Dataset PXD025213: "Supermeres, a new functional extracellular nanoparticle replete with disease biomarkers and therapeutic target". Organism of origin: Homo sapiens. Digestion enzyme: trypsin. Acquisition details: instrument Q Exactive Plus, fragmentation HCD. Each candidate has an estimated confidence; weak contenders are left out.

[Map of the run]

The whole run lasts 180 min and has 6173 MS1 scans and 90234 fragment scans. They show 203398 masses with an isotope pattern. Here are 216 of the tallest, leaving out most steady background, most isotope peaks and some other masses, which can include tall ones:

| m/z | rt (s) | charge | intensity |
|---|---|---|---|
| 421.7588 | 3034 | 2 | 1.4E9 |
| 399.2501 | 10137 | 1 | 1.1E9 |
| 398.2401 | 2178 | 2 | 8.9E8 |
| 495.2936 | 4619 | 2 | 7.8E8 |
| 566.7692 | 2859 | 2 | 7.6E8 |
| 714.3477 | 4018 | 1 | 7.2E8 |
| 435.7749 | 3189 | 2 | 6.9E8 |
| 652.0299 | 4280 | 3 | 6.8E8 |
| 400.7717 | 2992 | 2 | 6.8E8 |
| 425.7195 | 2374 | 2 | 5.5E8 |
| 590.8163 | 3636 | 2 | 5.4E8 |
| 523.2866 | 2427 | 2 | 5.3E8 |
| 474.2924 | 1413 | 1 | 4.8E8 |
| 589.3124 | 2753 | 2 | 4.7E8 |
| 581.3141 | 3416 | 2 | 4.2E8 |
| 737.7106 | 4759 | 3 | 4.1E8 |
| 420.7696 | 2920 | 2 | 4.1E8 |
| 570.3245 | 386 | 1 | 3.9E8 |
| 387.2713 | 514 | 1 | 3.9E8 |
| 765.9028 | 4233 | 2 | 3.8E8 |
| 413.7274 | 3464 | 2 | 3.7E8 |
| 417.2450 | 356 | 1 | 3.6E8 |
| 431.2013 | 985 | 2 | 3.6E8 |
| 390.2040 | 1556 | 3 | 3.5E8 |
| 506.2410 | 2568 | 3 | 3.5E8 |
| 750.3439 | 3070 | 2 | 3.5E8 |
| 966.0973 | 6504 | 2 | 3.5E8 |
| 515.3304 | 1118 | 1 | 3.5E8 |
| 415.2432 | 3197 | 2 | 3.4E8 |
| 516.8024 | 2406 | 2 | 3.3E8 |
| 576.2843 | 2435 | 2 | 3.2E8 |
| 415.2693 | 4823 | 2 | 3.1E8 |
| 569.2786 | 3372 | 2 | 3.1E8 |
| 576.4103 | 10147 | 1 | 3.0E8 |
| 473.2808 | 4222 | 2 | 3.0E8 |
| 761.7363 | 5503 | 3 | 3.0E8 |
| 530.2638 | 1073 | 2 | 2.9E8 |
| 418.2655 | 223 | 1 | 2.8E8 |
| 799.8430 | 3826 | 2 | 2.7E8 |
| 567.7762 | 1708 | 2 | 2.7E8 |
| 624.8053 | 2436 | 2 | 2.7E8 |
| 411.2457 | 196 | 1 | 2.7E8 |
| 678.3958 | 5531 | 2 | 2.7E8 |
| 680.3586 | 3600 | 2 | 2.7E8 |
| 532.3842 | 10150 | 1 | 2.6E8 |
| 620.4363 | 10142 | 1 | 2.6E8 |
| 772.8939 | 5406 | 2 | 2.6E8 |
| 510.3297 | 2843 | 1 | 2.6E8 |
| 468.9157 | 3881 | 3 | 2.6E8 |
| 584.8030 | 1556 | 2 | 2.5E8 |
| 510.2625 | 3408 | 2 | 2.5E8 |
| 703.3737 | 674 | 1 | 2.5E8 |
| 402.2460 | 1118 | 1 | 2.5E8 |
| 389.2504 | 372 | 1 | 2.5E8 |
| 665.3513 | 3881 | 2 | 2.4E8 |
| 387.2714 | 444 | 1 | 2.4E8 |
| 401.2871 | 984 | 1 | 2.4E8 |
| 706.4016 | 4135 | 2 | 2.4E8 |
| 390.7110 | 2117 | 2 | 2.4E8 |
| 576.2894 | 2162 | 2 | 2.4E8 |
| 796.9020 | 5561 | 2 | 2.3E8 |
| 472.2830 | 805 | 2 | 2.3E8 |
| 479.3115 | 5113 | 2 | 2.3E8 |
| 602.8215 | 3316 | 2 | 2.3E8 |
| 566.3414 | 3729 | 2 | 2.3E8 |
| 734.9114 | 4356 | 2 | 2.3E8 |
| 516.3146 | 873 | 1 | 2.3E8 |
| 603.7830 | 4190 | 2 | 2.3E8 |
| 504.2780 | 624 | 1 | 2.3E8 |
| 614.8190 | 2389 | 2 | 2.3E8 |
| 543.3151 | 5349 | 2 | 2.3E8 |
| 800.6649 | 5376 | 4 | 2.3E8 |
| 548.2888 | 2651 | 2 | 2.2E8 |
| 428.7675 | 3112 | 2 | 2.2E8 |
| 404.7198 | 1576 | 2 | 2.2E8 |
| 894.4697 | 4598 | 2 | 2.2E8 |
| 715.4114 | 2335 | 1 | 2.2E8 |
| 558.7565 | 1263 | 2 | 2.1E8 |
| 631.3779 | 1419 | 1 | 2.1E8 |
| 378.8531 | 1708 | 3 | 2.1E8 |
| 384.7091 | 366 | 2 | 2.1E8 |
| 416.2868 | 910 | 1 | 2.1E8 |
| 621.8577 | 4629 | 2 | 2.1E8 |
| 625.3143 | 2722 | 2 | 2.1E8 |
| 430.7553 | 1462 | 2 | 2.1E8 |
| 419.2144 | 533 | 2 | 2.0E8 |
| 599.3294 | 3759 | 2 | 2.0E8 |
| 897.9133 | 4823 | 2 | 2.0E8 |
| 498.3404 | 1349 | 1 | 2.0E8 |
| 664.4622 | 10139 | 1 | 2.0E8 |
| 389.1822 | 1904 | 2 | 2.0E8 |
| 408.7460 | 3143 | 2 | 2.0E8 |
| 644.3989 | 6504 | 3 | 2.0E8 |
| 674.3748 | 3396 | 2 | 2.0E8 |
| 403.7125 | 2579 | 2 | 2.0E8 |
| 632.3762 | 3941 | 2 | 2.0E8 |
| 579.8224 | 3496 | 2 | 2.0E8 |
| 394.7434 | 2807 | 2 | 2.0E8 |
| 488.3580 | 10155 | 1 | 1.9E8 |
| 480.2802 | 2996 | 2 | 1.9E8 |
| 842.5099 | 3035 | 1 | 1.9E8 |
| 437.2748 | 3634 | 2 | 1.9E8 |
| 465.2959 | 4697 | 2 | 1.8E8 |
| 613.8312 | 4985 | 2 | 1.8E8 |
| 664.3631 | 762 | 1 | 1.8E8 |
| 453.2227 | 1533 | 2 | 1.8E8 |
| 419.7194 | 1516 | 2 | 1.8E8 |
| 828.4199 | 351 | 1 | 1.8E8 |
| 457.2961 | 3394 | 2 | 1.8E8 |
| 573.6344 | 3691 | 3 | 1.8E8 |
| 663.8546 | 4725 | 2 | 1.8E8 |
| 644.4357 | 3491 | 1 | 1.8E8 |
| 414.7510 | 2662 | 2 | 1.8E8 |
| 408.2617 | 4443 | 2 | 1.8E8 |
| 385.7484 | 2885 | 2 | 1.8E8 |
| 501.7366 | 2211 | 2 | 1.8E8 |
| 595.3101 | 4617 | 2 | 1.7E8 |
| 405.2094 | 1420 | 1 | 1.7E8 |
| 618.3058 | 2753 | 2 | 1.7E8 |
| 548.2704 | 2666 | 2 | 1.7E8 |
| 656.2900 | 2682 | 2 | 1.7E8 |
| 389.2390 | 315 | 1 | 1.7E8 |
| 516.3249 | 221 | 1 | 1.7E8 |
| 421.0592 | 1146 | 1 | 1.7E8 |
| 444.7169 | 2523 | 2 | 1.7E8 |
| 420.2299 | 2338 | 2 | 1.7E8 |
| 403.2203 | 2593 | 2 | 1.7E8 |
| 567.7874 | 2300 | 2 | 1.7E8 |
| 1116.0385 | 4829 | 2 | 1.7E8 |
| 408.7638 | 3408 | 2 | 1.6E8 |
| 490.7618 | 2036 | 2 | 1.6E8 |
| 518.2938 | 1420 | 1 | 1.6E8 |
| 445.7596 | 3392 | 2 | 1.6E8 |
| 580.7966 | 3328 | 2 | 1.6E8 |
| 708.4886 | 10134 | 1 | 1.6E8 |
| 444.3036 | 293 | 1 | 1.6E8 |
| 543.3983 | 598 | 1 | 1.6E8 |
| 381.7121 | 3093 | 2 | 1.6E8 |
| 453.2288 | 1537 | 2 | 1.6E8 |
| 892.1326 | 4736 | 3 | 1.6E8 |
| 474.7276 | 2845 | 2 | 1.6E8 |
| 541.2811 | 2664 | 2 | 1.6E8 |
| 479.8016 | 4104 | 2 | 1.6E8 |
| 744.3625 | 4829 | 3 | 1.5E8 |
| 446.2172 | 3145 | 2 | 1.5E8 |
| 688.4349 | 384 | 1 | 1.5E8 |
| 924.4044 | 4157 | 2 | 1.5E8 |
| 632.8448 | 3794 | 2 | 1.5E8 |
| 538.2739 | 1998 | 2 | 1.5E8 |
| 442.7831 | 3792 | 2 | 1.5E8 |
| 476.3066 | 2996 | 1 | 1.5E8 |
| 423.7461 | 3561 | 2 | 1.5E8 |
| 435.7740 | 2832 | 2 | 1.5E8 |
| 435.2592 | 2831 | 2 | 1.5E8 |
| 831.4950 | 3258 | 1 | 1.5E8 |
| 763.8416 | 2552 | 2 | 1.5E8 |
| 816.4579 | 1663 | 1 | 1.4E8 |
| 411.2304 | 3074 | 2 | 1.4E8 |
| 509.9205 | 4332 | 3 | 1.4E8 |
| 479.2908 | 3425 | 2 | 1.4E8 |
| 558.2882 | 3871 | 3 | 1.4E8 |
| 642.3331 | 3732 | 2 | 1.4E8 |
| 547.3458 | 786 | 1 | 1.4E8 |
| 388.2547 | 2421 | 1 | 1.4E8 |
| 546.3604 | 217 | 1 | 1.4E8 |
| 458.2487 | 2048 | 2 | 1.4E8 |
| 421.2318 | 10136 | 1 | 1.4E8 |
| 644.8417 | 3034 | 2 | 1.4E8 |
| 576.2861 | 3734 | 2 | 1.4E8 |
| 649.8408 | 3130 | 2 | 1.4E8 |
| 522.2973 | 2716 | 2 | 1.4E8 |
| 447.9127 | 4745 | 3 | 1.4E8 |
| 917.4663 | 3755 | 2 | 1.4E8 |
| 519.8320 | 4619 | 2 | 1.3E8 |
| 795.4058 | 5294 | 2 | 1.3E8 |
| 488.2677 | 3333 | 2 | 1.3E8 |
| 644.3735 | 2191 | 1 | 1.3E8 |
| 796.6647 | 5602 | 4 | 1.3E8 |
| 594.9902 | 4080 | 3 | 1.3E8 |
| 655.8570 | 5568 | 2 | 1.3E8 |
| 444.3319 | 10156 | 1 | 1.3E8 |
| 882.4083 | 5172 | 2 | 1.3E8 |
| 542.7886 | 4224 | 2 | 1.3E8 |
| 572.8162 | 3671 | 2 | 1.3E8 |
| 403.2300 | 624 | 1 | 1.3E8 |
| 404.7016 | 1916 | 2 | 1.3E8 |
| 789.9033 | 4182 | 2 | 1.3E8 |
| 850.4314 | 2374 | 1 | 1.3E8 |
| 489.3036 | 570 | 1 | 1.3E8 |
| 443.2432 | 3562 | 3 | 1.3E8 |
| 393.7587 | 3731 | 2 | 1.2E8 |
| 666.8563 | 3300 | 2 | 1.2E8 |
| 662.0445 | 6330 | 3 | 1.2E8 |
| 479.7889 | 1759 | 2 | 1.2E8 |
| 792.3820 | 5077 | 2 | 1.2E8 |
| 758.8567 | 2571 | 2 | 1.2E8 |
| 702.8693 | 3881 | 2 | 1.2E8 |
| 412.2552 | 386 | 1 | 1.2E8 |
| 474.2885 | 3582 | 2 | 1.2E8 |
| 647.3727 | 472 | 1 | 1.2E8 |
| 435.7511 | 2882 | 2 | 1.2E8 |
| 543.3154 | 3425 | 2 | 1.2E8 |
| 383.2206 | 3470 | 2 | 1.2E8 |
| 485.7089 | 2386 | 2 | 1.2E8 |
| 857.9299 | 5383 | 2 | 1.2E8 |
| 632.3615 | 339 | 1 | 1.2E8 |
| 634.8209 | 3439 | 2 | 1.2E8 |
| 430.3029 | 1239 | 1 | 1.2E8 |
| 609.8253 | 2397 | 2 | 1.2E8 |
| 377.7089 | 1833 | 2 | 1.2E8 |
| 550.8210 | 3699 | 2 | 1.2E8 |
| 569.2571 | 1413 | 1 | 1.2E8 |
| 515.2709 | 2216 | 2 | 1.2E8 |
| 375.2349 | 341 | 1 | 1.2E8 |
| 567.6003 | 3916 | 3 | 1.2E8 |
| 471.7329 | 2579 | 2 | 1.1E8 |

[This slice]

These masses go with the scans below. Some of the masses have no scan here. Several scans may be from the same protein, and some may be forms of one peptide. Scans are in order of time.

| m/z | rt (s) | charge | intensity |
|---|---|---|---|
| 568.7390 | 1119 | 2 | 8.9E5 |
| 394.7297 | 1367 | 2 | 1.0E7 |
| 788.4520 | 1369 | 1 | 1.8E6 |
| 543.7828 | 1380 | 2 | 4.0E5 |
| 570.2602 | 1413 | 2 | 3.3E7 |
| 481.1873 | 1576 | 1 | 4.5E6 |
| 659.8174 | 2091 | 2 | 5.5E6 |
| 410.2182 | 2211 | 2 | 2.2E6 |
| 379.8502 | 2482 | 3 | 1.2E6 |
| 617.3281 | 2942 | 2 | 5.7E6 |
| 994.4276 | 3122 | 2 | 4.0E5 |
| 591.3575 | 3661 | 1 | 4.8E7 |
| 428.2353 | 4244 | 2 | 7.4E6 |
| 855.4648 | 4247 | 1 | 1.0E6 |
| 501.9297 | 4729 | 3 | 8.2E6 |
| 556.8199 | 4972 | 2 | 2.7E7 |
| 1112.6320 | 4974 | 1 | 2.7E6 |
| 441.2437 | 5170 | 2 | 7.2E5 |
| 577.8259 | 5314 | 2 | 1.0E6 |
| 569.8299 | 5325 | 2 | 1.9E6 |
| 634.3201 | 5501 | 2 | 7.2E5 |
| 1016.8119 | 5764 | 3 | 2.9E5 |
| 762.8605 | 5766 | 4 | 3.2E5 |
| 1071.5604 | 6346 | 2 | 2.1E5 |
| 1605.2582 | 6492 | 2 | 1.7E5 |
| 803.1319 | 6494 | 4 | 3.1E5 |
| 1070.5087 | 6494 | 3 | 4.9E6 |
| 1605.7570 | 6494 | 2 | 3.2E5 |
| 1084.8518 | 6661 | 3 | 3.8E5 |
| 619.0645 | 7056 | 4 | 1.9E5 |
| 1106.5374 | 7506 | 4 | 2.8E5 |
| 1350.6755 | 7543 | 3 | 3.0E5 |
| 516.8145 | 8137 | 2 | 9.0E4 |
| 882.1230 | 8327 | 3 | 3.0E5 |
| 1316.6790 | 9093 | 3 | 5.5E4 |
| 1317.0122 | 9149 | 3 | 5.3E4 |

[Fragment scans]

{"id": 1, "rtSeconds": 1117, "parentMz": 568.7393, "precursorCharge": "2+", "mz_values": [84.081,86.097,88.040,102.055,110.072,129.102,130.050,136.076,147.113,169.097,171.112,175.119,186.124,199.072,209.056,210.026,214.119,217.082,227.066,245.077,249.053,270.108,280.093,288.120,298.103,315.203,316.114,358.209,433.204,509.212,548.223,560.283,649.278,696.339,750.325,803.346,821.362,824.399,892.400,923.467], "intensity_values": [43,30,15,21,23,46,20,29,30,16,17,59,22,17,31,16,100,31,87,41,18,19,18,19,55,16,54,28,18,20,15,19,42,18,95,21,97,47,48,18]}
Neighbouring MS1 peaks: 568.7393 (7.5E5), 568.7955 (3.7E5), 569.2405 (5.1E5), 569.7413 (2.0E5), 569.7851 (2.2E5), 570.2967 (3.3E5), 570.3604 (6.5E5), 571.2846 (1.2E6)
First choice: [+42.0106]-DSAATTDEER
Confidence: 85%
Source protein: DNA damage-binding protein 1 (DDB1, Q16531)
What each peak is:
D immonium: 88.040
E immonium: 102.055
a1: 130.050
y1: 175.119
a2: 217.082
b2-H2O: 227.066
b2: 245.077
a3: 288.120
b3-H2O: 298.103
b3: 316.114
y3: 433.204
y5: 649.278
y6: 750.325
y7-H2O: 803.346
y7: 821.362
y8: 892.400

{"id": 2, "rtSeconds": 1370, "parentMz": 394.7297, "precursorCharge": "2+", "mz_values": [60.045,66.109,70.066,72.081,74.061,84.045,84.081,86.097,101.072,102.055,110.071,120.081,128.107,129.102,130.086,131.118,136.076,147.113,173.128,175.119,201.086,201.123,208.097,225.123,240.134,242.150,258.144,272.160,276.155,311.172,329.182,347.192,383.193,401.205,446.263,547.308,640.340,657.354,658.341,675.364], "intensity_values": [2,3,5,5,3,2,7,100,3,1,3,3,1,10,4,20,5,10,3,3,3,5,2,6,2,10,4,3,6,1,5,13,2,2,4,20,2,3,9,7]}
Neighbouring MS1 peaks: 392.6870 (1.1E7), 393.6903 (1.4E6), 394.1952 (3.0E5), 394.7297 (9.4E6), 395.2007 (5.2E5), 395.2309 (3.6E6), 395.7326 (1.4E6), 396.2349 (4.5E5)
First choice: LQTVAEK
Confidence: 99%
Source protein: DNA damage-binding protein 1 (DDB1, Q16531)
What each peak is:
V immonium: 72.081
T immonium: 74.061
E-H2O immonium: 84.045
K-NH3 immonium: 84.081
L/I immonium: 86.097
Q immonium: 101.072
E immonium: 102.055
y1-H2O: 129.102
y1-NH3: 130.086
y1: 147.113
int(TV-CO): 173.128
int(AE): 201.086
int(TV): 201.123
b2-NH3: 225.123
b2: 242.150
y2-H2O: 258.144
int(TVA): 272.160
y2: 276.155
y3-H2O: 329.182
y3: 347.192
int(TVAE): 401.205
y4: 446.263
y5: 547.308
y6-H2O: 657.354
y6-NH3: 658.341
y6: 675.364

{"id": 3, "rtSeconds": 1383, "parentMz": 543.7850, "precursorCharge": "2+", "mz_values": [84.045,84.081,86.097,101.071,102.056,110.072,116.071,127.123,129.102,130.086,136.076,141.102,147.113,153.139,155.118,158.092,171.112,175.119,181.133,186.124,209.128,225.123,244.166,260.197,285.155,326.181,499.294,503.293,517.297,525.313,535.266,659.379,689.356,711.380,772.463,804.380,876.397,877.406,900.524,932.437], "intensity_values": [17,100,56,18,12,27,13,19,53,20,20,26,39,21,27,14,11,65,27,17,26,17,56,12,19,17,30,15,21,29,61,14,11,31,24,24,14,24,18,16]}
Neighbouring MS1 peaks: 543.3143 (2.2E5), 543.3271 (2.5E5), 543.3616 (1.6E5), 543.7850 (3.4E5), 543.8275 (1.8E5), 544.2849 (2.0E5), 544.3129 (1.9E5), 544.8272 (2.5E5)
First choice: [+26.0157]-KQDADSLQR
Confidence: 85%
Source protein: Farnesyl pyrophosphate synthase (FDPS, P14324)
What each peak is:
Q-NH3 immonium: 84.045
K-NH3 immonium: 84.081
L/I immonium: 86.097
Q immonium: 101.071
a1: 127.123
b1: 155.118
y1-NH3: 158.092
y1: 175.119
y4: 503.293
precursor-NH3++: 535.266
y6: 689.356
y7: 804.380
y8: 932.437

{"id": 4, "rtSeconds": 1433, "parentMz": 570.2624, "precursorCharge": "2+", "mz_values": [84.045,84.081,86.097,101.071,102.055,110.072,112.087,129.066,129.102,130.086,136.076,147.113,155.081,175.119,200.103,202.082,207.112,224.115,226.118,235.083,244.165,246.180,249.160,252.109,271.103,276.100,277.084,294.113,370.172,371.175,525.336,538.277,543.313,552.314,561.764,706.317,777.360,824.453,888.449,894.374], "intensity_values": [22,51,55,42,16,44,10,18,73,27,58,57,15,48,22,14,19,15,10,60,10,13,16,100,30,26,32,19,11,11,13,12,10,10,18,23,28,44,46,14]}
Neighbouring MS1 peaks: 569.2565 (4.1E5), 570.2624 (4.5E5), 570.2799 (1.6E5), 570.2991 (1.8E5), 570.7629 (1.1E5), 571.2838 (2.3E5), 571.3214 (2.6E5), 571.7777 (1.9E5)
First choice: AGAYAAC[+57.0215]QEAK
Confidence: 99%
Source protein: E3 ubiquitin-protein ligase UBR1 (UBR1, Q8IWV7)
What each peak is:
E-H2O immonium: 84.045
K-NH3 immonium: 84.081
a2: 101.071
E immonium: 102.055
b2: 129.066
y1-H2O: 129.102
y1-NH3: 130.086
Y immonium: 136.076
y1: 147.113
b3: 200.103
y6: 706.317
y7: 777.360

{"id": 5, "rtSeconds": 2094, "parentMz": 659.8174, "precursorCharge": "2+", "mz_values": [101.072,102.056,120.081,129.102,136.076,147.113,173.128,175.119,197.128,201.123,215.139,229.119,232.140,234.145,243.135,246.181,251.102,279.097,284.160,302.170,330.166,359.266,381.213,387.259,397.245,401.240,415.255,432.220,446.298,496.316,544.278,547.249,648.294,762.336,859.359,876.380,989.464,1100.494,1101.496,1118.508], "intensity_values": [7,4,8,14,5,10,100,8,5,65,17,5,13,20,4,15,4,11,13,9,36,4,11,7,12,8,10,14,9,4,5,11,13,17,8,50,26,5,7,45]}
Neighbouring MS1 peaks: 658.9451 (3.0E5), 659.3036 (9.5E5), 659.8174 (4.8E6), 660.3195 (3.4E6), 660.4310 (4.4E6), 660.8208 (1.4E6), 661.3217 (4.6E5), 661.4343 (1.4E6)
First choice: TVEINNTDAEGR
Confidence: 99%
Source protein: Probable aminopeptidase NPEPL1 (NPEPL1, Q8NDH3)
What each peak is:
E immonium: 102.056
a2: 173.128
y1: 175.119
b2: 201.123
int(EI-CO): 215.139
int(VE): 229.119
y2: 232.140
int(EI): 243.135
a3: 302.170
b3: 330.166
y4: 432.220
y5: 547.249
y6: 648.294
y7: 762.336
y8-NH3: 859.359
y8: 876.380
y9: 989.464
y10-H2O: 1100.494
y10: 1118.508

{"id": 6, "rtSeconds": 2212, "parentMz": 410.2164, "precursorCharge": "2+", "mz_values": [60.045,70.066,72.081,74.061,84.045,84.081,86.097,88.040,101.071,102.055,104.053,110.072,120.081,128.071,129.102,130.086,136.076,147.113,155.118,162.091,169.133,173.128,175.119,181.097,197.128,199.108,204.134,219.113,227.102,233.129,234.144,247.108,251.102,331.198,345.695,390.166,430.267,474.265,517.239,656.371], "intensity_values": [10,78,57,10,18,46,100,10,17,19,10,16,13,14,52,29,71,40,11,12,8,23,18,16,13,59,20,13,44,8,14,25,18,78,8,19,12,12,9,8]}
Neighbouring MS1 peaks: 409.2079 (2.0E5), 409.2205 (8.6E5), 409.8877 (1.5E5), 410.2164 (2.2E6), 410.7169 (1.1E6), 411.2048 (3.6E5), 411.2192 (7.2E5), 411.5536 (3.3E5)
First choice: [+26.0157]-EAYVPSK
Confidence: 90%
Source protein: Coronin-1B (CORO1B, Q9BR76)
What each peak is:
S immonium: 60.045
P immonium: 70.066
V immonium: 72.081
E-H2O immonium: 84.045
K-NH3 immonium: 84.081
E immonium: 102.055
a1: 128.071
y1-H2O: 129.102
y1-NH3: 130.086
Y immonium: 136.076
y1: 147.113
int(VP-CO): 169.133
int(VP): 197.128
a2: 199.108
b2: 227.102
y2: 234.144
y3: 331.198
b3: 390.166
y4: 430.267

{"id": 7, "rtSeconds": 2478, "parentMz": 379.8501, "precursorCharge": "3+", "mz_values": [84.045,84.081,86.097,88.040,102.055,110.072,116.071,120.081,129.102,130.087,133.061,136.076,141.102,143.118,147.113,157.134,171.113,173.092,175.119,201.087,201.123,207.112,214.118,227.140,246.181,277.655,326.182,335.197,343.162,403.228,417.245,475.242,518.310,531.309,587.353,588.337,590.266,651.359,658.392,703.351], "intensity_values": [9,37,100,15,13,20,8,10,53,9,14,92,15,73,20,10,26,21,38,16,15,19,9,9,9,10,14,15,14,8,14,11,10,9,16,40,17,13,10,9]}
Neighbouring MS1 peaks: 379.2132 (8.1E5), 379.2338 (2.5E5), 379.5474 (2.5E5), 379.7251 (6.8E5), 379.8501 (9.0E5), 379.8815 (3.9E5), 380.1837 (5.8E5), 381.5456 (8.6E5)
First choice: YAEALDYHR
Confidence: 99%
Source protein: Cell division cycle protein 16 homolog (CDC16, Q13042)
What each peak is:
E-H2O immonium: 84.045
L/I immonium: 86.097
D immonium: 88.040
E immonium: 102.055
H immonium: 110.072
Y immonium: 136.076
y1: 175.119
a2: 207.112
y3: 475.242
y4: 590.266
y5: 703.351

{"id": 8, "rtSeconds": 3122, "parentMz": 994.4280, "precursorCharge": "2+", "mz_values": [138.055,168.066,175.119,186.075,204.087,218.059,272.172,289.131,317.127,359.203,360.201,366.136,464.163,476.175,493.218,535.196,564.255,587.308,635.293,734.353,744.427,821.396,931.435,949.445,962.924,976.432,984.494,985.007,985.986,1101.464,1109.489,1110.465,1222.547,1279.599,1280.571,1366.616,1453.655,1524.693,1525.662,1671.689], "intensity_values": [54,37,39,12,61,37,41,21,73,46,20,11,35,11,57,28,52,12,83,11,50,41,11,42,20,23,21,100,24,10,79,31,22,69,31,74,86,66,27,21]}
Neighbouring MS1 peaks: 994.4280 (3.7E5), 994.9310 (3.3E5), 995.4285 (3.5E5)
First choice: C[+57.0215]GVM[+15.9949]ASSGLC[+57.0215]QSVAASC[+57.0215]AR
Confidence: 99%
Source protein: Microfibrillar-associated protein 2 (MFAP2, P55001)
What each peak is:
y1: 175.119
b2: 218.059
a3: 289.131
b3: 317.127
b4: 464.163
y4: 493.218
b5: 535.196
y5: 564.255
y6: 635.293
y7: 734.353
y8: 821.396
y9-H2O: 931.435
y9: 949.445
y10: 1109.489
y11: 1222.547
y12: 1279.599
y13: 1366.616
y14: 1453.655
y15: 1524.693

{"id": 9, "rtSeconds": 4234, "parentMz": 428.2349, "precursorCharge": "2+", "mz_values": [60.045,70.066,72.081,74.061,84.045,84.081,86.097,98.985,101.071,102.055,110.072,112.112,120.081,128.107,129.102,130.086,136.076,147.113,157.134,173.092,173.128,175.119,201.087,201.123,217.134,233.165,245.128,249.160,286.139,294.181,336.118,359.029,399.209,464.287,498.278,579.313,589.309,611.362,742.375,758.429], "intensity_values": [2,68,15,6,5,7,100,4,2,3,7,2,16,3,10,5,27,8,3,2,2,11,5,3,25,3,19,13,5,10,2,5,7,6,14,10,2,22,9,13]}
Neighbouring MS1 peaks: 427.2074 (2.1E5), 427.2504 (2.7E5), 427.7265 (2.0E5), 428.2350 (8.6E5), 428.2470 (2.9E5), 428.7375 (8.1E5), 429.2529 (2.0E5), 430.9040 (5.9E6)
First choice: LYDGLFK
Confidence: 99%
Source protein: DNA damage-binding protein 1 (DDB1, Q16531)
What each peak is:
K-NH3 immonium: 84.081
L/I immonium: 86.097
F immonium: 120.081
y1-H2O: 129.102
y1-NH3: 130.086
Y immonium: 136.076
y1: 147.113
a2: 249.160
int(DGL): 286.139
y2: 294.181
int(YDG): 336.118
y4: 464.287
y5: 579.313
y6: 742.375

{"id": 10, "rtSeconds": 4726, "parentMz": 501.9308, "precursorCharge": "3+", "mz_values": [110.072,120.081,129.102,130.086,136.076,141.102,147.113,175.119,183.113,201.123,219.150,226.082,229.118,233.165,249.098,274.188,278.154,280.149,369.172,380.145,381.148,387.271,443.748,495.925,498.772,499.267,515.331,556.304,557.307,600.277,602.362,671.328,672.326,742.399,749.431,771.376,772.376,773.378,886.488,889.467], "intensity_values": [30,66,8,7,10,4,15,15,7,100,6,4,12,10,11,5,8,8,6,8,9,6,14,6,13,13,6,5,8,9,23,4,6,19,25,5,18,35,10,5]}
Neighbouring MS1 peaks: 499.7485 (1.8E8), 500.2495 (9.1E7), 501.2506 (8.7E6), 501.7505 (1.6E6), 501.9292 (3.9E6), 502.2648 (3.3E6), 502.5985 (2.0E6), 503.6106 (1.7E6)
First choice: QDFVQHFSQIVR
Confidence: 99%
Source protein: Farnesyl pyrophosphate synthase (FDPS, P14324)
What each peak is:
H immonium: 110.072
F immonium: 120.081
y1: 175.119
b2-H2O: 226.082
y2: 274.188
b6-H2O++: 369.172
y3: 387.271
y7++: 443.748
precursor-H2O+++: 495.925
y8-H2O++: 498.772
y8-NH3++: 499.267
y4: 515.331
y9++: 557.307
b5-H2O: 600.277
y5: 602.362
y6: 749.431
y7: 886.488

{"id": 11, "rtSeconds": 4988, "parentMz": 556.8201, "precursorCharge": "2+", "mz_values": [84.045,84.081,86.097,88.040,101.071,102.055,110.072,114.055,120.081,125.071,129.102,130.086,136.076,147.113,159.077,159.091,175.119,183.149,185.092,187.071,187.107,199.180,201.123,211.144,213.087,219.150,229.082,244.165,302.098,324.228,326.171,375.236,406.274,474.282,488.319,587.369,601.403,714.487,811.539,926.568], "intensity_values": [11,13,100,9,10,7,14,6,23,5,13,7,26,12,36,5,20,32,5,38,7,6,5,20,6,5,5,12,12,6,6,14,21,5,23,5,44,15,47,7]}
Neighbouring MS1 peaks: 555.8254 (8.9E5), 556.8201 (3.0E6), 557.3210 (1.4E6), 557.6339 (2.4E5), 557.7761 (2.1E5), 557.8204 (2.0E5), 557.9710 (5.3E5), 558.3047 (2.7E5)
First choice: DADPILISLR
Confidence: 99%
Source protein: Coronin-1B (CORO1B, Q9BR76)
What each peak is:
L/I immonium: 86.097
a1: 88.040
a2: 159.077
y1: 175.119
int(PI-CO): 183.149
int(DP-CO): 185.092
b2: 187.071
int(IS): 201.123
int(PI): 211.144
int(DP): 213.087
b3: 302.098
int(PIL): 324.228
int(DPI): 326.171
y3: 375.236
y7++: 406.274
y4: 488.319
y5: 601.403
y6: 714.487
y7: 811.539
y8: 926.568

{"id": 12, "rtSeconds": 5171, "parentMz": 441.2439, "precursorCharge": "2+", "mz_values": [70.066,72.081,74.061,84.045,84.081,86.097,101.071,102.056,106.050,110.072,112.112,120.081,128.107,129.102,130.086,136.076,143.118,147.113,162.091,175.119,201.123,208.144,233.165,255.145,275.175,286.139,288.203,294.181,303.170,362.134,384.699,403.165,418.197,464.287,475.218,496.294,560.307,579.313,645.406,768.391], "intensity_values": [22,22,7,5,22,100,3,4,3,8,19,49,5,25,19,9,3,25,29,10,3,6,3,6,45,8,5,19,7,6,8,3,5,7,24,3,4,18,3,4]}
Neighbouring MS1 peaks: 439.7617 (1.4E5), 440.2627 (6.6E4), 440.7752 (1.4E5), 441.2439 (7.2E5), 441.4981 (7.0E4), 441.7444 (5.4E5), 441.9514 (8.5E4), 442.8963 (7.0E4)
First choice: no peptide assigned

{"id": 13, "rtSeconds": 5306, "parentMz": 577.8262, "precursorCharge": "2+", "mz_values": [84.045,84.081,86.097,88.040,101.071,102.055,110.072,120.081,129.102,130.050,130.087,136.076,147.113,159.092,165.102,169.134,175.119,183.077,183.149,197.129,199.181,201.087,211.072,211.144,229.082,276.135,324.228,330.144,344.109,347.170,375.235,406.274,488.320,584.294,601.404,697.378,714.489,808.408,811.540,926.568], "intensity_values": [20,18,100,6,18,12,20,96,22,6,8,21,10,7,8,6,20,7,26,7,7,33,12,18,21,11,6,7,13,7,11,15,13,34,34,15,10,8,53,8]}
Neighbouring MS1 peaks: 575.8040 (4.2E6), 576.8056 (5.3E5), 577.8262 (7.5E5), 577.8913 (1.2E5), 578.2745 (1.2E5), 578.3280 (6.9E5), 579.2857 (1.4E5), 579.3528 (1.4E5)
Against scan 11, this peptide measures about 42.01 Da heavier. The peaks in common include scan 11's y1, y3, y4, y5, y6, y7, y7++ and y8. Shifted by that mass: scan 11's b2 to 229.082, b3 to 344.109.
First choice: [+42.0106]-DADPILISLR
Confidence: 80%
Source protein: Coronin-1B (CORO1B, Q9BR76), if the peptide is right
What each peak is:
L/I immonium: 86.097
D immonium: 88.040
a1: 130.050
y1: 175.119
int(PI-CO): 183.149
a2: 201.087
b2-H2O: 211.072
int(PI): 211.144
b2: 229.082
int(PIL): 324.228
b3: 344.109
y3: 375.235
y7++: 406.274
y4: 488.320
y5: 601.404
y6: 714.489
y7: 811.540
y8: 926.568

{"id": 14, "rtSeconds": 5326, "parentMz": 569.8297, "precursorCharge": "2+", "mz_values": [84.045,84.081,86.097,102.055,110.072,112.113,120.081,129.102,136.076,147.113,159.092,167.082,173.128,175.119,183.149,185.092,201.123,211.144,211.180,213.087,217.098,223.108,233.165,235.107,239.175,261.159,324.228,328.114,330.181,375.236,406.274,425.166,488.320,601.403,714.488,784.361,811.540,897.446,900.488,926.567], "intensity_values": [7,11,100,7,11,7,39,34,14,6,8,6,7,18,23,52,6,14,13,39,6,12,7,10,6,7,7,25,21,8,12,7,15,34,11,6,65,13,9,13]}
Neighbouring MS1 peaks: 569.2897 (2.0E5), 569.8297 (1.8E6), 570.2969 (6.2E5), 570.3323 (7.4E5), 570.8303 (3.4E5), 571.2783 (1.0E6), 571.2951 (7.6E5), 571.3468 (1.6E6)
Against scan 11, the neutral mass is about 26.02 Da heavier. Shared peaks include scan 11's y1, y3, y4, y5, y6, y7, y7++ and y8. Shifted by that mass: that scan's b2 to 213.087, b3 to 328.114.
First choice: [+26.0157]-DADPILISLR
Confidence: 85%
Source protein: Coronin-1B (CORO1B, Q9BR76)
What each peak is:
L/I immonium: 86.097
int(IS-CO): 173.128
y1: 175.119
int(PI-CO): 183.149
a2: 185.092
int(IS): 201.123
int(PI): 211.144
b2: 213.087
int(PIL): 324.228
b3: 328.114
y3: 375.236
y7++: 406.274
b4: 425.166
y4: 488.320
y5: 601.403
y6: 714.488
y7: 811.540
y8: 926.567

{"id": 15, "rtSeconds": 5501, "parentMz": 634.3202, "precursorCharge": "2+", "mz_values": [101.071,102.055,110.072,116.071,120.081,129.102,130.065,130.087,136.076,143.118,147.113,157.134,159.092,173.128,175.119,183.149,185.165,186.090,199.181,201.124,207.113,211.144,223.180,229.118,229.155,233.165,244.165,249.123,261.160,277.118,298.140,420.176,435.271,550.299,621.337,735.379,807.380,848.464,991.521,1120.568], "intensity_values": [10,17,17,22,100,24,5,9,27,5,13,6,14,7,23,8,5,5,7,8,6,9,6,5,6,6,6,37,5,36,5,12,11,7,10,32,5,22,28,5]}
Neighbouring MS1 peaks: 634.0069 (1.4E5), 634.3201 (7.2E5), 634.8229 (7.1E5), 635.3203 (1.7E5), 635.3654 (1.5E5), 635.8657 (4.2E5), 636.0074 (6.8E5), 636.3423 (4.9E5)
First choice: FEE[+14.0157]LNADLFR
Confidence: 90%
Source protein: Heat shock cognate 71 kDa protein (HSPA8, P11142) (or a close relative)
What each peak is:
E immonium: 102.055
F immonium: 120.081
y1: 175.119
int(DL-CO): 201.124
int(DL): 229.118
int(LF-CO): 233.165
a2: 249.123
int(LF): 261.160
b2: 277.118
b3: 420.176
y3: 435.271
y4: 550.299
y5: 621.337
y6: 735.379
y7: 848.464
y8: 991.521
y9: 1120.568

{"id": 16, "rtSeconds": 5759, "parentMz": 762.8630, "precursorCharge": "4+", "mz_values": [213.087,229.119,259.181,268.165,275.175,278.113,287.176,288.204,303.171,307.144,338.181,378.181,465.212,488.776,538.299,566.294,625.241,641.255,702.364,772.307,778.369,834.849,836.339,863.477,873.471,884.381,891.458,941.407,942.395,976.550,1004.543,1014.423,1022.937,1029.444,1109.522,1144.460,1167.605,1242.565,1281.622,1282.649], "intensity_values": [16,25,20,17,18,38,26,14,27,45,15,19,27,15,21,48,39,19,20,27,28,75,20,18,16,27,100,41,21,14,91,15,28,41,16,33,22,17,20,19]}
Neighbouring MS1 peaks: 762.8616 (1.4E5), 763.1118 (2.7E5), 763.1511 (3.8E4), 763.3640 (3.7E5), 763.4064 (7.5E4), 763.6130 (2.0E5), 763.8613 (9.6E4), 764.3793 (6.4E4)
First choice: LDSLHPDLIYNVSWNHN[+0.9840]GSLFC[+57.0215]SAC[+57.0215]K
Confidence: 95%
Source protein: Coronin-1B (CORO1B, Q9BR76)
What each peak is:
int(PD): 213.087
b2: 229.119
int(YN): 278.113
y2: 307.144
int(SLH): 338.181
y3: 378.181
y4: 465.212
a5: 538.299
b5: 566.294
y5: 625.241
y6: 772.307
b7: 778.369
y14++: 834.849
y15++: 884.381
b8: 891.458
y16++: 941.407
a9: 976.550
b9: 1004.543
y17-NH3++: 1014.423
y17++: 1022.937
y9: 1029.444
b10: 1167.605

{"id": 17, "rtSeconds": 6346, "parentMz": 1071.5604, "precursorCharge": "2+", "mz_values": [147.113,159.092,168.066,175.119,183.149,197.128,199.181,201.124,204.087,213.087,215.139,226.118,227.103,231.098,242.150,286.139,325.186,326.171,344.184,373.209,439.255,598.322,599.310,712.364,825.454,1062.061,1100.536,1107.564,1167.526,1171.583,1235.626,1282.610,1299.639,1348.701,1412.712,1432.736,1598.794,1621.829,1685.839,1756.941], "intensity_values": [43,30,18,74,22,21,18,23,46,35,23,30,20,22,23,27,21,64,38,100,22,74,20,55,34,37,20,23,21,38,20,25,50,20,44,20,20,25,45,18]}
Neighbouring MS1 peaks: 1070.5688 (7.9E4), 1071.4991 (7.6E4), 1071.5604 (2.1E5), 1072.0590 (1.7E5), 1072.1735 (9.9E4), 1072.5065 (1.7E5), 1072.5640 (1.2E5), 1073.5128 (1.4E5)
First choice: ETLISWLQAQM[+15.9949]LNPQPEK
Confidence: 90%
Source protein: Exportin-T (XPOT, O43592)
What each peak is:
y1: 147.113
W immonium: 159.092
int(TL-H2O): 197.128
int(IS): 201.124
b2-H2O: 213.087
int(TL): 215.139
int(PQ): 226.118
int(PE): 227.103
b2: 231.098
int(LQ): 242.150
int(LNP): 325.186
b3-H2O: 326.171
b3: 344.184
y3: 373.209
b4-H2O: 439.255
y5: 598.322
y6: 712.364
y7: 825.454
y9: 1100.536
y10: 1171.583
y11-NH3: 1282.610
y11: 1299.639
y12: 1412.712
y13: 1598.794
y14-CH4SO: 1621.829
y14: 1685.839

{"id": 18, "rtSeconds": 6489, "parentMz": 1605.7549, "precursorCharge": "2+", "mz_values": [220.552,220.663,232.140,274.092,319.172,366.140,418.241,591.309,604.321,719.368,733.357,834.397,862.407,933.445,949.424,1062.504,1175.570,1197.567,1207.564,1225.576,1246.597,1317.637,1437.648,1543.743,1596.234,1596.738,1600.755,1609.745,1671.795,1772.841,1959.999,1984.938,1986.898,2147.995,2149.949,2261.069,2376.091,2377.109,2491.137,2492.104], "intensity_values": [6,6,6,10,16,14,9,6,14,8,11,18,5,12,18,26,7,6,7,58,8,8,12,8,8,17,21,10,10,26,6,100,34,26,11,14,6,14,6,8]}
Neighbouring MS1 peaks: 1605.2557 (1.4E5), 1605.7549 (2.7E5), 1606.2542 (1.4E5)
First choice: KSDLFQDDLYPDTAGPEAALEAEEWVSGR via the M+1 peak
Confidence: 99%
Source protein: Coronin-1B (CORO1B, Q9BR76)
What each peak is:
y2: 232.140
y3: 319.172
y4: 418.241
b5: 591.309
y5: 604.321
b6: 719.368
y6: 733.357
b7: 834.397
y7: 862.407
y8: 933.445
b8: 949.424
b9: 1062.504
y10: 1175.570
b10-H2O: 1207.564
b10: 1225.576
y11: 1246.597
y12: 1317.637
b12: 1437.648
y14: 1543.743
precursor-H2O++: 1596.234
precursor-NH3++: 1596.738
y15: 1600.755
b14: 1609.745
y16: 1671.795
y17: 1772.841
y19: 1984.938
b20: 2147.995
y21: 2261.069
y22: 2376.091
y22 isotope: 2377.109
y23: 2491.137

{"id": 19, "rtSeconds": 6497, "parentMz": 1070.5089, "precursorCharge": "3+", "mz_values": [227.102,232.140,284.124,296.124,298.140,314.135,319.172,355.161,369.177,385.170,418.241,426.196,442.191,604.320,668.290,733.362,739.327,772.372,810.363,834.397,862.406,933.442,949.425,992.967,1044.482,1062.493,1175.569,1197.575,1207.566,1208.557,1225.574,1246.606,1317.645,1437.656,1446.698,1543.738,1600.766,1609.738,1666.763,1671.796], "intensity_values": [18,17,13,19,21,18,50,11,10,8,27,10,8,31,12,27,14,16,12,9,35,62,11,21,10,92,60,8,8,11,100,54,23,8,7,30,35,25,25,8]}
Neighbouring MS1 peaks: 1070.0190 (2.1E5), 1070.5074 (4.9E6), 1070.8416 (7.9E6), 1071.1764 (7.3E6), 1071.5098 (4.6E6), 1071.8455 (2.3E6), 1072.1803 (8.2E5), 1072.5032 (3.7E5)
First choice: KSDLFQDDLYPDTAGPEAALEAEEWVSGR
Confidence: 99%
Source protein: Coronin-1B (CORO1B, Q9BR76)
What each peak is:
int(PE): 227.102
y2: 232.140
int(GPE): 284.124
int(PEA): 298.140
b3-NH3: 314.135
y3: 319.172
int(AGPE): 355.161
int(PEAA): 369.177
int(PDTA): 385.170
y4: 418.241
int(PDTAG): 442.191
y5: 604.320
y6: 733.362
y14++: 772.372
b7: 834.397
y7: 862.406
y8: 933.442
b8: 949.425
y19++: 992.967
y10: 1175.569
a10: 1197.575
b10-H2O: 1207.566
b10-NH3: 1208.557
b10: 1225.574
y11: 1246.606
y12: 1317.645
b12: 1437.656
y13: 1446.698
y14: 1543.738
y15: 1600.766
b14: 1609.738
b15: 1666.763
y16: 1671.796

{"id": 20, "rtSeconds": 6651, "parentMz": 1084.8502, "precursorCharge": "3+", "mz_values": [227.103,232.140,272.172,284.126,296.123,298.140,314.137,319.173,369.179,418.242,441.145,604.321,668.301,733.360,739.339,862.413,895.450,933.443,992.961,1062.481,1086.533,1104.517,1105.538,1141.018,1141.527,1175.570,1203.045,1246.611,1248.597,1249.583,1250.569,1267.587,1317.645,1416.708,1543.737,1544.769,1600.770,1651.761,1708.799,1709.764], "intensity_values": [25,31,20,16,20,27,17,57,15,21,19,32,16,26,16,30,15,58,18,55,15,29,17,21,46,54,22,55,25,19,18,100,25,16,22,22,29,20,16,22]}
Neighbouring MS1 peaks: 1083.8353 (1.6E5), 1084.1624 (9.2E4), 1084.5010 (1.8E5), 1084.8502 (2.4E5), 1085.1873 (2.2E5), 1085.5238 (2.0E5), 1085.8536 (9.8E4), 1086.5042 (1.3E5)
Relative to scan 19, the neutral mass is about 43.02 Da heavier. Shared peaks include that scan's y7, y8, y10, y11, y12, y14, y15 and y19++. Shifted by that mass: scan 19's b15 to 1709.764.
First choice: [+43.0058]-KSDLFQDDLYPDTAGPEAALEAEEWVSGR
Confidence: 65%
Source protein: Coronin-1B (CORO1B, Q9BR76), if the peptide is right
What each peak is:
int(PE): 227.103
y2: 232.140
int(GPE): 284.126
int(PDT-H2O): 296.123
int(PEA): 298.140
int(PDT): 314.137
y3: 319.173
int(PEAA): 369.179
y4: 418.242
y5: 604.321
y6: 733.360
y7: 862.413
y8: 933.443
y19++: 992.961
y9: 1062.481
y10: 1175.570
y11: 1246.611
b10-H2O: 1250.569
y12: 1317.645
y14: 1543.737
y15: 1600.770
b15: 1709.764

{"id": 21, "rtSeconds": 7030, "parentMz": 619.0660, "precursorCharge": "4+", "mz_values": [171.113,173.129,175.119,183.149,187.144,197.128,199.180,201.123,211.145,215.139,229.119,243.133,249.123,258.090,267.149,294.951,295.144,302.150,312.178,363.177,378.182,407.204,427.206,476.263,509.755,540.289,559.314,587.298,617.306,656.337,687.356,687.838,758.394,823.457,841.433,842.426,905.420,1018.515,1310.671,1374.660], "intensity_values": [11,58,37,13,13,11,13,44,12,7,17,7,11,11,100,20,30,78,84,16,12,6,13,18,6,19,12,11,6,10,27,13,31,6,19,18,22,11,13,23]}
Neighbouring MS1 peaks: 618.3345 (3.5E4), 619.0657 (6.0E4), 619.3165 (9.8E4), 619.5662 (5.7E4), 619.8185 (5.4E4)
First choice: FFTVEPQHIPC[+57.0215]VLM[+15.9949]AFLDHR
Confidence: 99%
Source protein: Exportin-T (XPOT, O43592)
What each peak is:
int(TV-CO): 173.129
y1: 175.119
int(IP-CO): 183.149
int(TV): 201.123
int(IP): 211.145
int(VE): 229.119
int(FT): 249.123
int(PC[+57.0215]): 258.090
a2: 267.149
b2: 295.144
y2: 312.178
int(PQH): 363.177
b3-H2O: 378.182
y3: 427.206
int(PQHI): 476.263
y8++: 509.755
y4: 540.289
y15+++: 617.306
y5: 687.356
y11++: 687.838
y6: 758.394
y7-CH4SO: 841.433
y7: 905.420
y8: 1018.515
y11-CH4SO: 1310.671
y11: 1374.660

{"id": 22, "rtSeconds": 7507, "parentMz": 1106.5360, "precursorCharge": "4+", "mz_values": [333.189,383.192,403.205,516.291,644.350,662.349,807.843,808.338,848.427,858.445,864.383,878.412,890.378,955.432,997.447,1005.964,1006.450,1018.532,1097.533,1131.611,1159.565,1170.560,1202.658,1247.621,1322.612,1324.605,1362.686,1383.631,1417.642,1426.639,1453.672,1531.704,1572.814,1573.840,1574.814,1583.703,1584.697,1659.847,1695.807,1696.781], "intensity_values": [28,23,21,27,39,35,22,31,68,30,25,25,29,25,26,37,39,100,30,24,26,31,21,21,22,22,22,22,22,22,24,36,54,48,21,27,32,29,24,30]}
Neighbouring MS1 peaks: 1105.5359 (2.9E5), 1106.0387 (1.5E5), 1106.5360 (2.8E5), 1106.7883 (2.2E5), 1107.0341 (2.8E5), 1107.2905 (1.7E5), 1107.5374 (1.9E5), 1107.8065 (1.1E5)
First choice: QISHTEM[+15.9949]EHEVAC[+57.0215]LDITPLGDSNGLSPLC[+57.0215]AIGLWTDISAR
Confidence: 90%
Source protein: DNA damage-binding protein 1 (DDB1, Q16531)
What each peak is:
y3: 333.189
int(PLGD): 383.192
y6: 662.349
y7: 848.427
b15-NH3++: 890.378
b16++: 955.432
b17-NH3++: 997.447
b17++: 1005.964
y9: 1018.532
y10: 1131.611
y11: 1202.658
y12: 1362.686
b26-NH3++: 1417.642
y14: 1572.814
y15: 1659.847

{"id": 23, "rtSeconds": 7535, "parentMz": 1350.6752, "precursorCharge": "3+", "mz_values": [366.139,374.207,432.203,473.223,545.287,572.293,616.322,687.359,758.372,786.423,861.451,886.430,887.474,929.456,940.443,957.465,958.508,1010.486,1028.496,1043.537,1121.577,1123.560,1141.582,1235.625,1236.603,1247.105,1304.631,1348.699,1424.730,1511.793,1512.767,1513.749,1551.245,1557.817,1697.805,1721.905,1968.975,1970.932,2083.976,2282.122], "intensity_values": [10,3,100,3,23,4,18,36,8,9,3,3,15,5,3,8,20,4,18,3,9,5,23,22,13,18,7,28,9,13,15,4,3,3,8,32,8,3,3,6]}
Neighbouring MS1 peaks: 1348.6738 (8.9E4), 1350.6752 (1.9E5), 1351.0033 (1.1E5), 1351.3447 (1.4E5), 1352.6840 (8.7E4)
First choice: VTEELWQAALSTLNPNPTDSC[+57.0215]PLYLNYATVAALPC[+57.0215]R via the M+1 peak
Confidence: 70%
Alternative assignments: VTEELWQAALSTLN[+0.9840]PNPTDSC[+57.0215]PLYLNYATVAALPC[+57.0215]R (25%)
Source protein: Probable aminopeptidase NPEPL1 (NPEPL1, Q8NDH3)
What each peak is under the best match:
int(PLY): 374.207
y3: 432.203
int(TEEL): 473.223
y4: 545.287
b5: 572.293
y5: 616.322
y6: 687.359
b6: 758.372
y7: 786.423
y15++: 861.451
b7: 886.430
y8: 887.474
b8-NH3: 940.443
b8: 957.465
y9: 958.508
b9-H2O: 1010.486
b9: 1028.496
y10: 1121.577
b10-H2O: 1123.560
b10: 1141.582
y11: 1235.625
y22++: 1247.105
y12: 1348.699
b13-H2O: 1424.730
y13: 1511.793
y15: 1721.905
y17: 1968.975
y18: 2083.976
y20: 2282.122

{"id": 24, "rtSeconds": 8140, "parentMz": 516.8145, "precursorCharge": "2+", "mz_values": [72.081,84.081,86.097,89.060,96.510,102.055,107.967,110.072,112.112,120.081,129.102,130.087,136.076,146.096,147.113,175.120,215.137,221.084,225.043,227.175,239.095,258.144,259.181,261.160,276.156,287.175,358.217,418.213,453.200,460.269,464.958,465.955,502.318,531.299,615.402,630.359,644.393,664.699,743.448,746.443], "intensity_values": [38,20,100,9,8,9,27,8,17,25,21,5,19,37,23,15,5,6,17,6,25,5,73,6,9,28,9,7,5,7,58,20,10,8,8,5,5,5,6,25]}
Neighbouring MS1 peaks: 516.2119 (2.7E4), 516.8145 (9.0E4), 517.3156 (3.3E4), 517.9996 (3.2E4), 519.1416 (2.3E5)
First choice: [+26.0157]-LFMLLLEK
Confidence: 80%
Source protein: DNA damage-binding protein 1 (DDB1, Q16531), if the peptide is right
What each peak is:
K-NH3 immonium: 84.081
L/I immonium: 86.097
E immonium: 102.055
a1: 112.112
F immonium: 120.081
y1-H2O: 129.102
y1-NH3: 130.087
y1: 147.113
int(LL): 227.175
y2-H2O: 258.144
a2: 259.181
y2: 276.156
b2: 287.175
int(MLL): 358.217
b3: 418.213
y4: 502.318
b4: 531.299
y5: 615.402
b5: 644.393
y6: 746.443

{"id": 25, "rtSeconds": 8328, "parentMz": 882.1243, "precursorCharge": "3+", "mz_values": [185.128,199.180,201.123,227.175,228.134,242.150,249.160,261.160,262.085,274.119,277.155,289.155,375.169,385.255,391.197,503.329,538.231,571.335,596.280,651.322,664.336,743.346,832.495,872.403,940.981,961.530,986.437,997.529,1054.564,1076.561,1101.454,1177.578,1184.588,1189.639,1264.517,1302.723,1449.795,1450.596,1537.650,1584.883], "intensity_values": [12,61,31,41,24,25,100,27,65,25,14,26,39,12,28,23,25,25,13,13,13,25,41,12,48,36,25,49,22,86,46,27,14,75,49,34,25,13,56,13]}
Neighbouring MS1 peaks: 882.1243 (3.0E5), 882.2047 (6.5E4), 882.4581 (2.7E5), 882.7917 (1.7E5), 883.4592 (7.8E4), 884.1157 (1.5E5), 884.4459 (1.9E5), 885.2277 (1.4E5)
First choice: YINM[+15.9949]LINDTTFLLDESLESLKR
Confidence: 99%
Source protein: Ubiquitin conjugation factor E4 B (UBE4B, O95155)
What each peak is:
int(LI-CO): 199.180
int(SL): 201.123
int(LI): 227.175
int(IN): 228.134
a2: 249.160
int(FL): 261.160
int(NM[+15.9949]): 262.085
b2: 277.155
int(INM[+15.9949]): 375.169
b3: 391.197
y4: 503.329
b4: 538.231
b5: 651.322
y7: 832.495
y16++: 940.981
y8: 961.530
y17++: 997.529
y9: 1076.561
y10: 1189.639
y11: 1302.723
y12: 1449.795

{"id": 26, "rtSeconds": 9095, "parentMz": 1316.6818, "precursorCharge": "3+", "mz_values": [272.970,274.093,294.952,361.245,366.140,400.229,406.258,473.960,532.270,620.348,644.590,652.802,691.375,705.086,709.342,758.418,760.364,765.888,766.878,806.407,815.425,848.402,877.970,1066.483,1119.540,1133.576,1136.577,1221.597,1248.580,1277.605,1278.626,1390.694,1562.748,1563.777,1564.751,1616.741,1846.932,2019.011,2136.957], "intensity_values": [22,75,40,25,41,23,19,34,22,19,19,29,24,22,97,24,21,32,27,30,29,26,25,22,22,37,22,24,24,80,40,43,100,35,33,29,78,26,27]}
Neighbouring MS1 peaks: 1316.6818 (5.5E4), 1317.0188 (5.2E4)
First choice: FQPNM[+15.9949]TLEAAQGLLVEAVTAGILGDLGSGGNVDAC[+57.0215]VITK via the M+2 peak
Confidence: 60%
Source protein: Proteasome subunit beta type-10 (PSMB10, P40306), if the peptide is right
What each peak is:
y3: 361.245
y5: 620.348
y6: 691.375
y7: 806.407
b7: 848.402
y11: 1133.576
y13: 1277.605
y14: 1390.694
y16: 1562.748

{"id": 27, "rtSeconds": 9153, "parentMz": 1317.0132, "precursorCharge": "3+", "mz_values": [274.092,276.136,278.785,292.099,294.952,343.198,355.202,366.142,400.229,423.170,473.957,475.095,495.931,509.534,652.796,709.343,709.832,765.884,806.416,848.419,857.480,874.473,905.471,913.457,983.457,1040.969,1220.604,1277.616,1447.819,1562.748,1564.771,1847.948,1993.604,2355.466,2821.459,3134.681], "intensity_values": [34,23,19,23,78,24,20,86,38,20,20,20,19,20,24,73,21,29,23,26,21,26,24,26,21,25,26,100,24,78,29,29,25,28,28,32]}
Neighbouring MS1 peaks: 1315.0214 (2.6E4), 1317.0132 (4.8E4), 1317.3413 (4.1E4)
First choice: FQPNM[+15.9949]TLEAAQGLLVEAVTAGILGDLGSGGNVDAC[+57.0215]VITK via the M+3 peak
Confidence: 60%
Source protein: Proteasome subunit beta type-10 (PSMB10, P40306), if the peptide is right
What each peak is:
b2: 276.136
int(AVTA): 343.198
y7: 806.416
y8: 905.471
y12: 1220.604
y13: 1277.616
y16: 1562.748

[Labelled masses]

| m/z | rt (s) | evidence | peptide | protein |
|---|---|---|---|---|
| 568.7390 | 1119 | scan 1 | [+42.0106]-DSAATTDEER | DDB1 |
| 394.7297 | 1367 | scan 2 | LQTVAEK | DDB1 |
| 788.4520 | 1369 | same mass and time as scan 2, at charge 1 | LQTVAEK | DDB1 |
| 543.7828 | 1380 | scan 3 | [+26.0157]-KQDADSLQR | FDPS |
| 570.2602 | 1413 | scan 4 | AGAYAAC[+57.0215]QEAK | UBR1 |
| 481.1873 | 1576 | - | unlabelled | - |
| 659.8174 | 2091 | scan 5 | TVEINNTDAEGR | NPEPL1 |
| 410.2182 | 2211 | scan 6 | [+26.0157]-EAYVPSK | CORO1B |
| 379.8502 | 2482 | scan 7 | YAEALDYHR | CDC16 |
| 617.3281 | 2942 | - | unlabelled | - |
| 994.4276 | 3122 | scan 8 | C[+57.0215]GVM[+15.9949]ASSGLC[+57.0215]QSVAASC[+57.0215]AR | MFAP2 |
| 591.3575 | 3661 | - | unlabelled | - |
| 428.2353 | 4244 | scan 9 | LYDGLFK | DDB1 |
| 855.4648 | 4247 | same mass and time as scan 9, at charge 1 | LYDGLFK | DDB1 |
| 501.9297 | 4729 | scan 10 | QDFVQHFSQIVR | FDPS |
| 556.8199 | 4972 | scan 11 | DADPILISLR | CORO1B |
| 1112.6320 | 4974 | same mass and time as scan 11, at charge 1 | DADPILISLR | CORO1B |
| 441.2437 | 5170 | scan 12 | unlabelled | - |
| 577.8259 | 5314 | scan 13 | [+42.0106]-DADPILISLR (uncertain) | CORO1B, if the peptide is right |
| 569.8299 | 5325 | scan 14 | [+26.0157]-DADPILISLR | CORO1B |
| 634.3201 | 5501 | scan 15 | FEE[+14.0157]LNADLFR | HSPA8 (or a close relative) |
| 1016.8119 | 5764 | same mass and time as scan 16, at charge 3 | LDSLHPDLIYNVSWNHN[+0.9840]GSLFC[+57.0215]SAC[+57.0215]K | CORO1B |
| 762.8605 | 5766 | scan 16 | LDSLHPDLIYNVSWNHN[+0.9840]GSLFC[+57.0215]SAC[+57.0215]K | CORO1B |
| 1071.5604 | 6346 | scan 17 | ETLISWLQAQM[+15.9949]LNPQPEK | XPOT |
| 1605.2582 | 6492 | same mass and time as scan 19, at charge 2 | KSDLFQDDLYPDTAGPEAALEAEEWVSGR | CORO1B |
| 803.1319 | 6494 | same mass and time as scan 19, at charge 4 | KSDLFQDDLYPDTAGPEAALEAEEWVSGR | CORO1B |
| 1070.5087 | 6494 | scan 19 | KSDLFQDDLYPDTAGPEAALEAEEWVSGR | CORO1B |
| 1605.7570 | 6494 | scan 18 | KSDLFQDDLYPDTAGPEAALEAEEWVSGR via the M+1 peak | CORO1B |
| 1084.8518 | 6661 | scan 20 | [+43.0058]-KSDLFQDDLYPDTAGPEAALEAEEWVSGR (uncertain) | CORO1B, if the peptide is right |
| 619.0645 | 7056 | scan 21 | FFTVEPQHIPC[+57.0215]VLM[+15.9949]AFLDHR | XPOT |
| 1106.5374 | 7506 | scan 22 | QISHTEM[+15.9949]EHEVAC[+57.0215]LDITPLGDSNGLSPLC[+57.0215]AIGLWTDISAR | DDB1 |
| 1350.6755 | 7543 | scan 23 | VTEELWQAALSTLNPNPTDSC[+57.0215]PLYLNYATVAALPC[+57.0215]R via the M+1 peak (uncertain) | NPEPL1 |
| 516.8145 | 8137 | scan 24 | [+26.0157]-LFMLLLEK (uncertain) | DDB1, if the peptide is right |
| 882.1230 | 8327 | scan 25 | YINM[+15.9949]LINDTTFLLDESLESLKR | UBE4B |
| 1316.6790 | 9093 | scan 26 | FQPNM[+15.9949]TLEAAQGLLVEAVTAGILGDLGSGGNVDAC[+57.0215]VITK via the M+2 peak (uncertain) | PSMB10, if the peptide is right |
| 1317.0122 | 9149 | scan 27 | FQPNM[+15.9949]TLEAAQGLLVEAVTAGILGDLGSGGNVDAC[+57.0215]VITK via the M+3 peak (uncertain) | PSMB10, if the peptide is right |

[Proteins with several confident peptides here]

- Scans 1, 2, 9 and 22: 4 peptides of DNA damage-binding protein 1 (DDB1, Q16531). These scans cover residues 135-141, 528-567, 858-864 and 980-989 of its 1140 residues. Scan 24 may belong here too.
- Scans 3 and 10: 2 peptides of Farnesyl pyrophosphate synthase (FDPS, P14324). These scans cover residues 81-92 and 142-150 of its 419 residues.
- Scans 5 and 23: 2 peptides of Probable aminopeptidase NPEPL1 (NPEPL1, Q8NDH3). These scans cover residues 47-82 and 335-346 of its 523 residues.
- Scans 6, 11, 14, 16, 18 and 19: 4 peptides of Coronin-1B (CORO1B, Q9BR76). These scans cover residues 171-196 and 355-400 of its 489 residues. Scans 13 and 20 may belong here too.
- Scans 17 and 21: 2 peptides of Exportin-T (XPOT, O43592). These scans cover residues 81-98 and 512-531 of its 962 residues.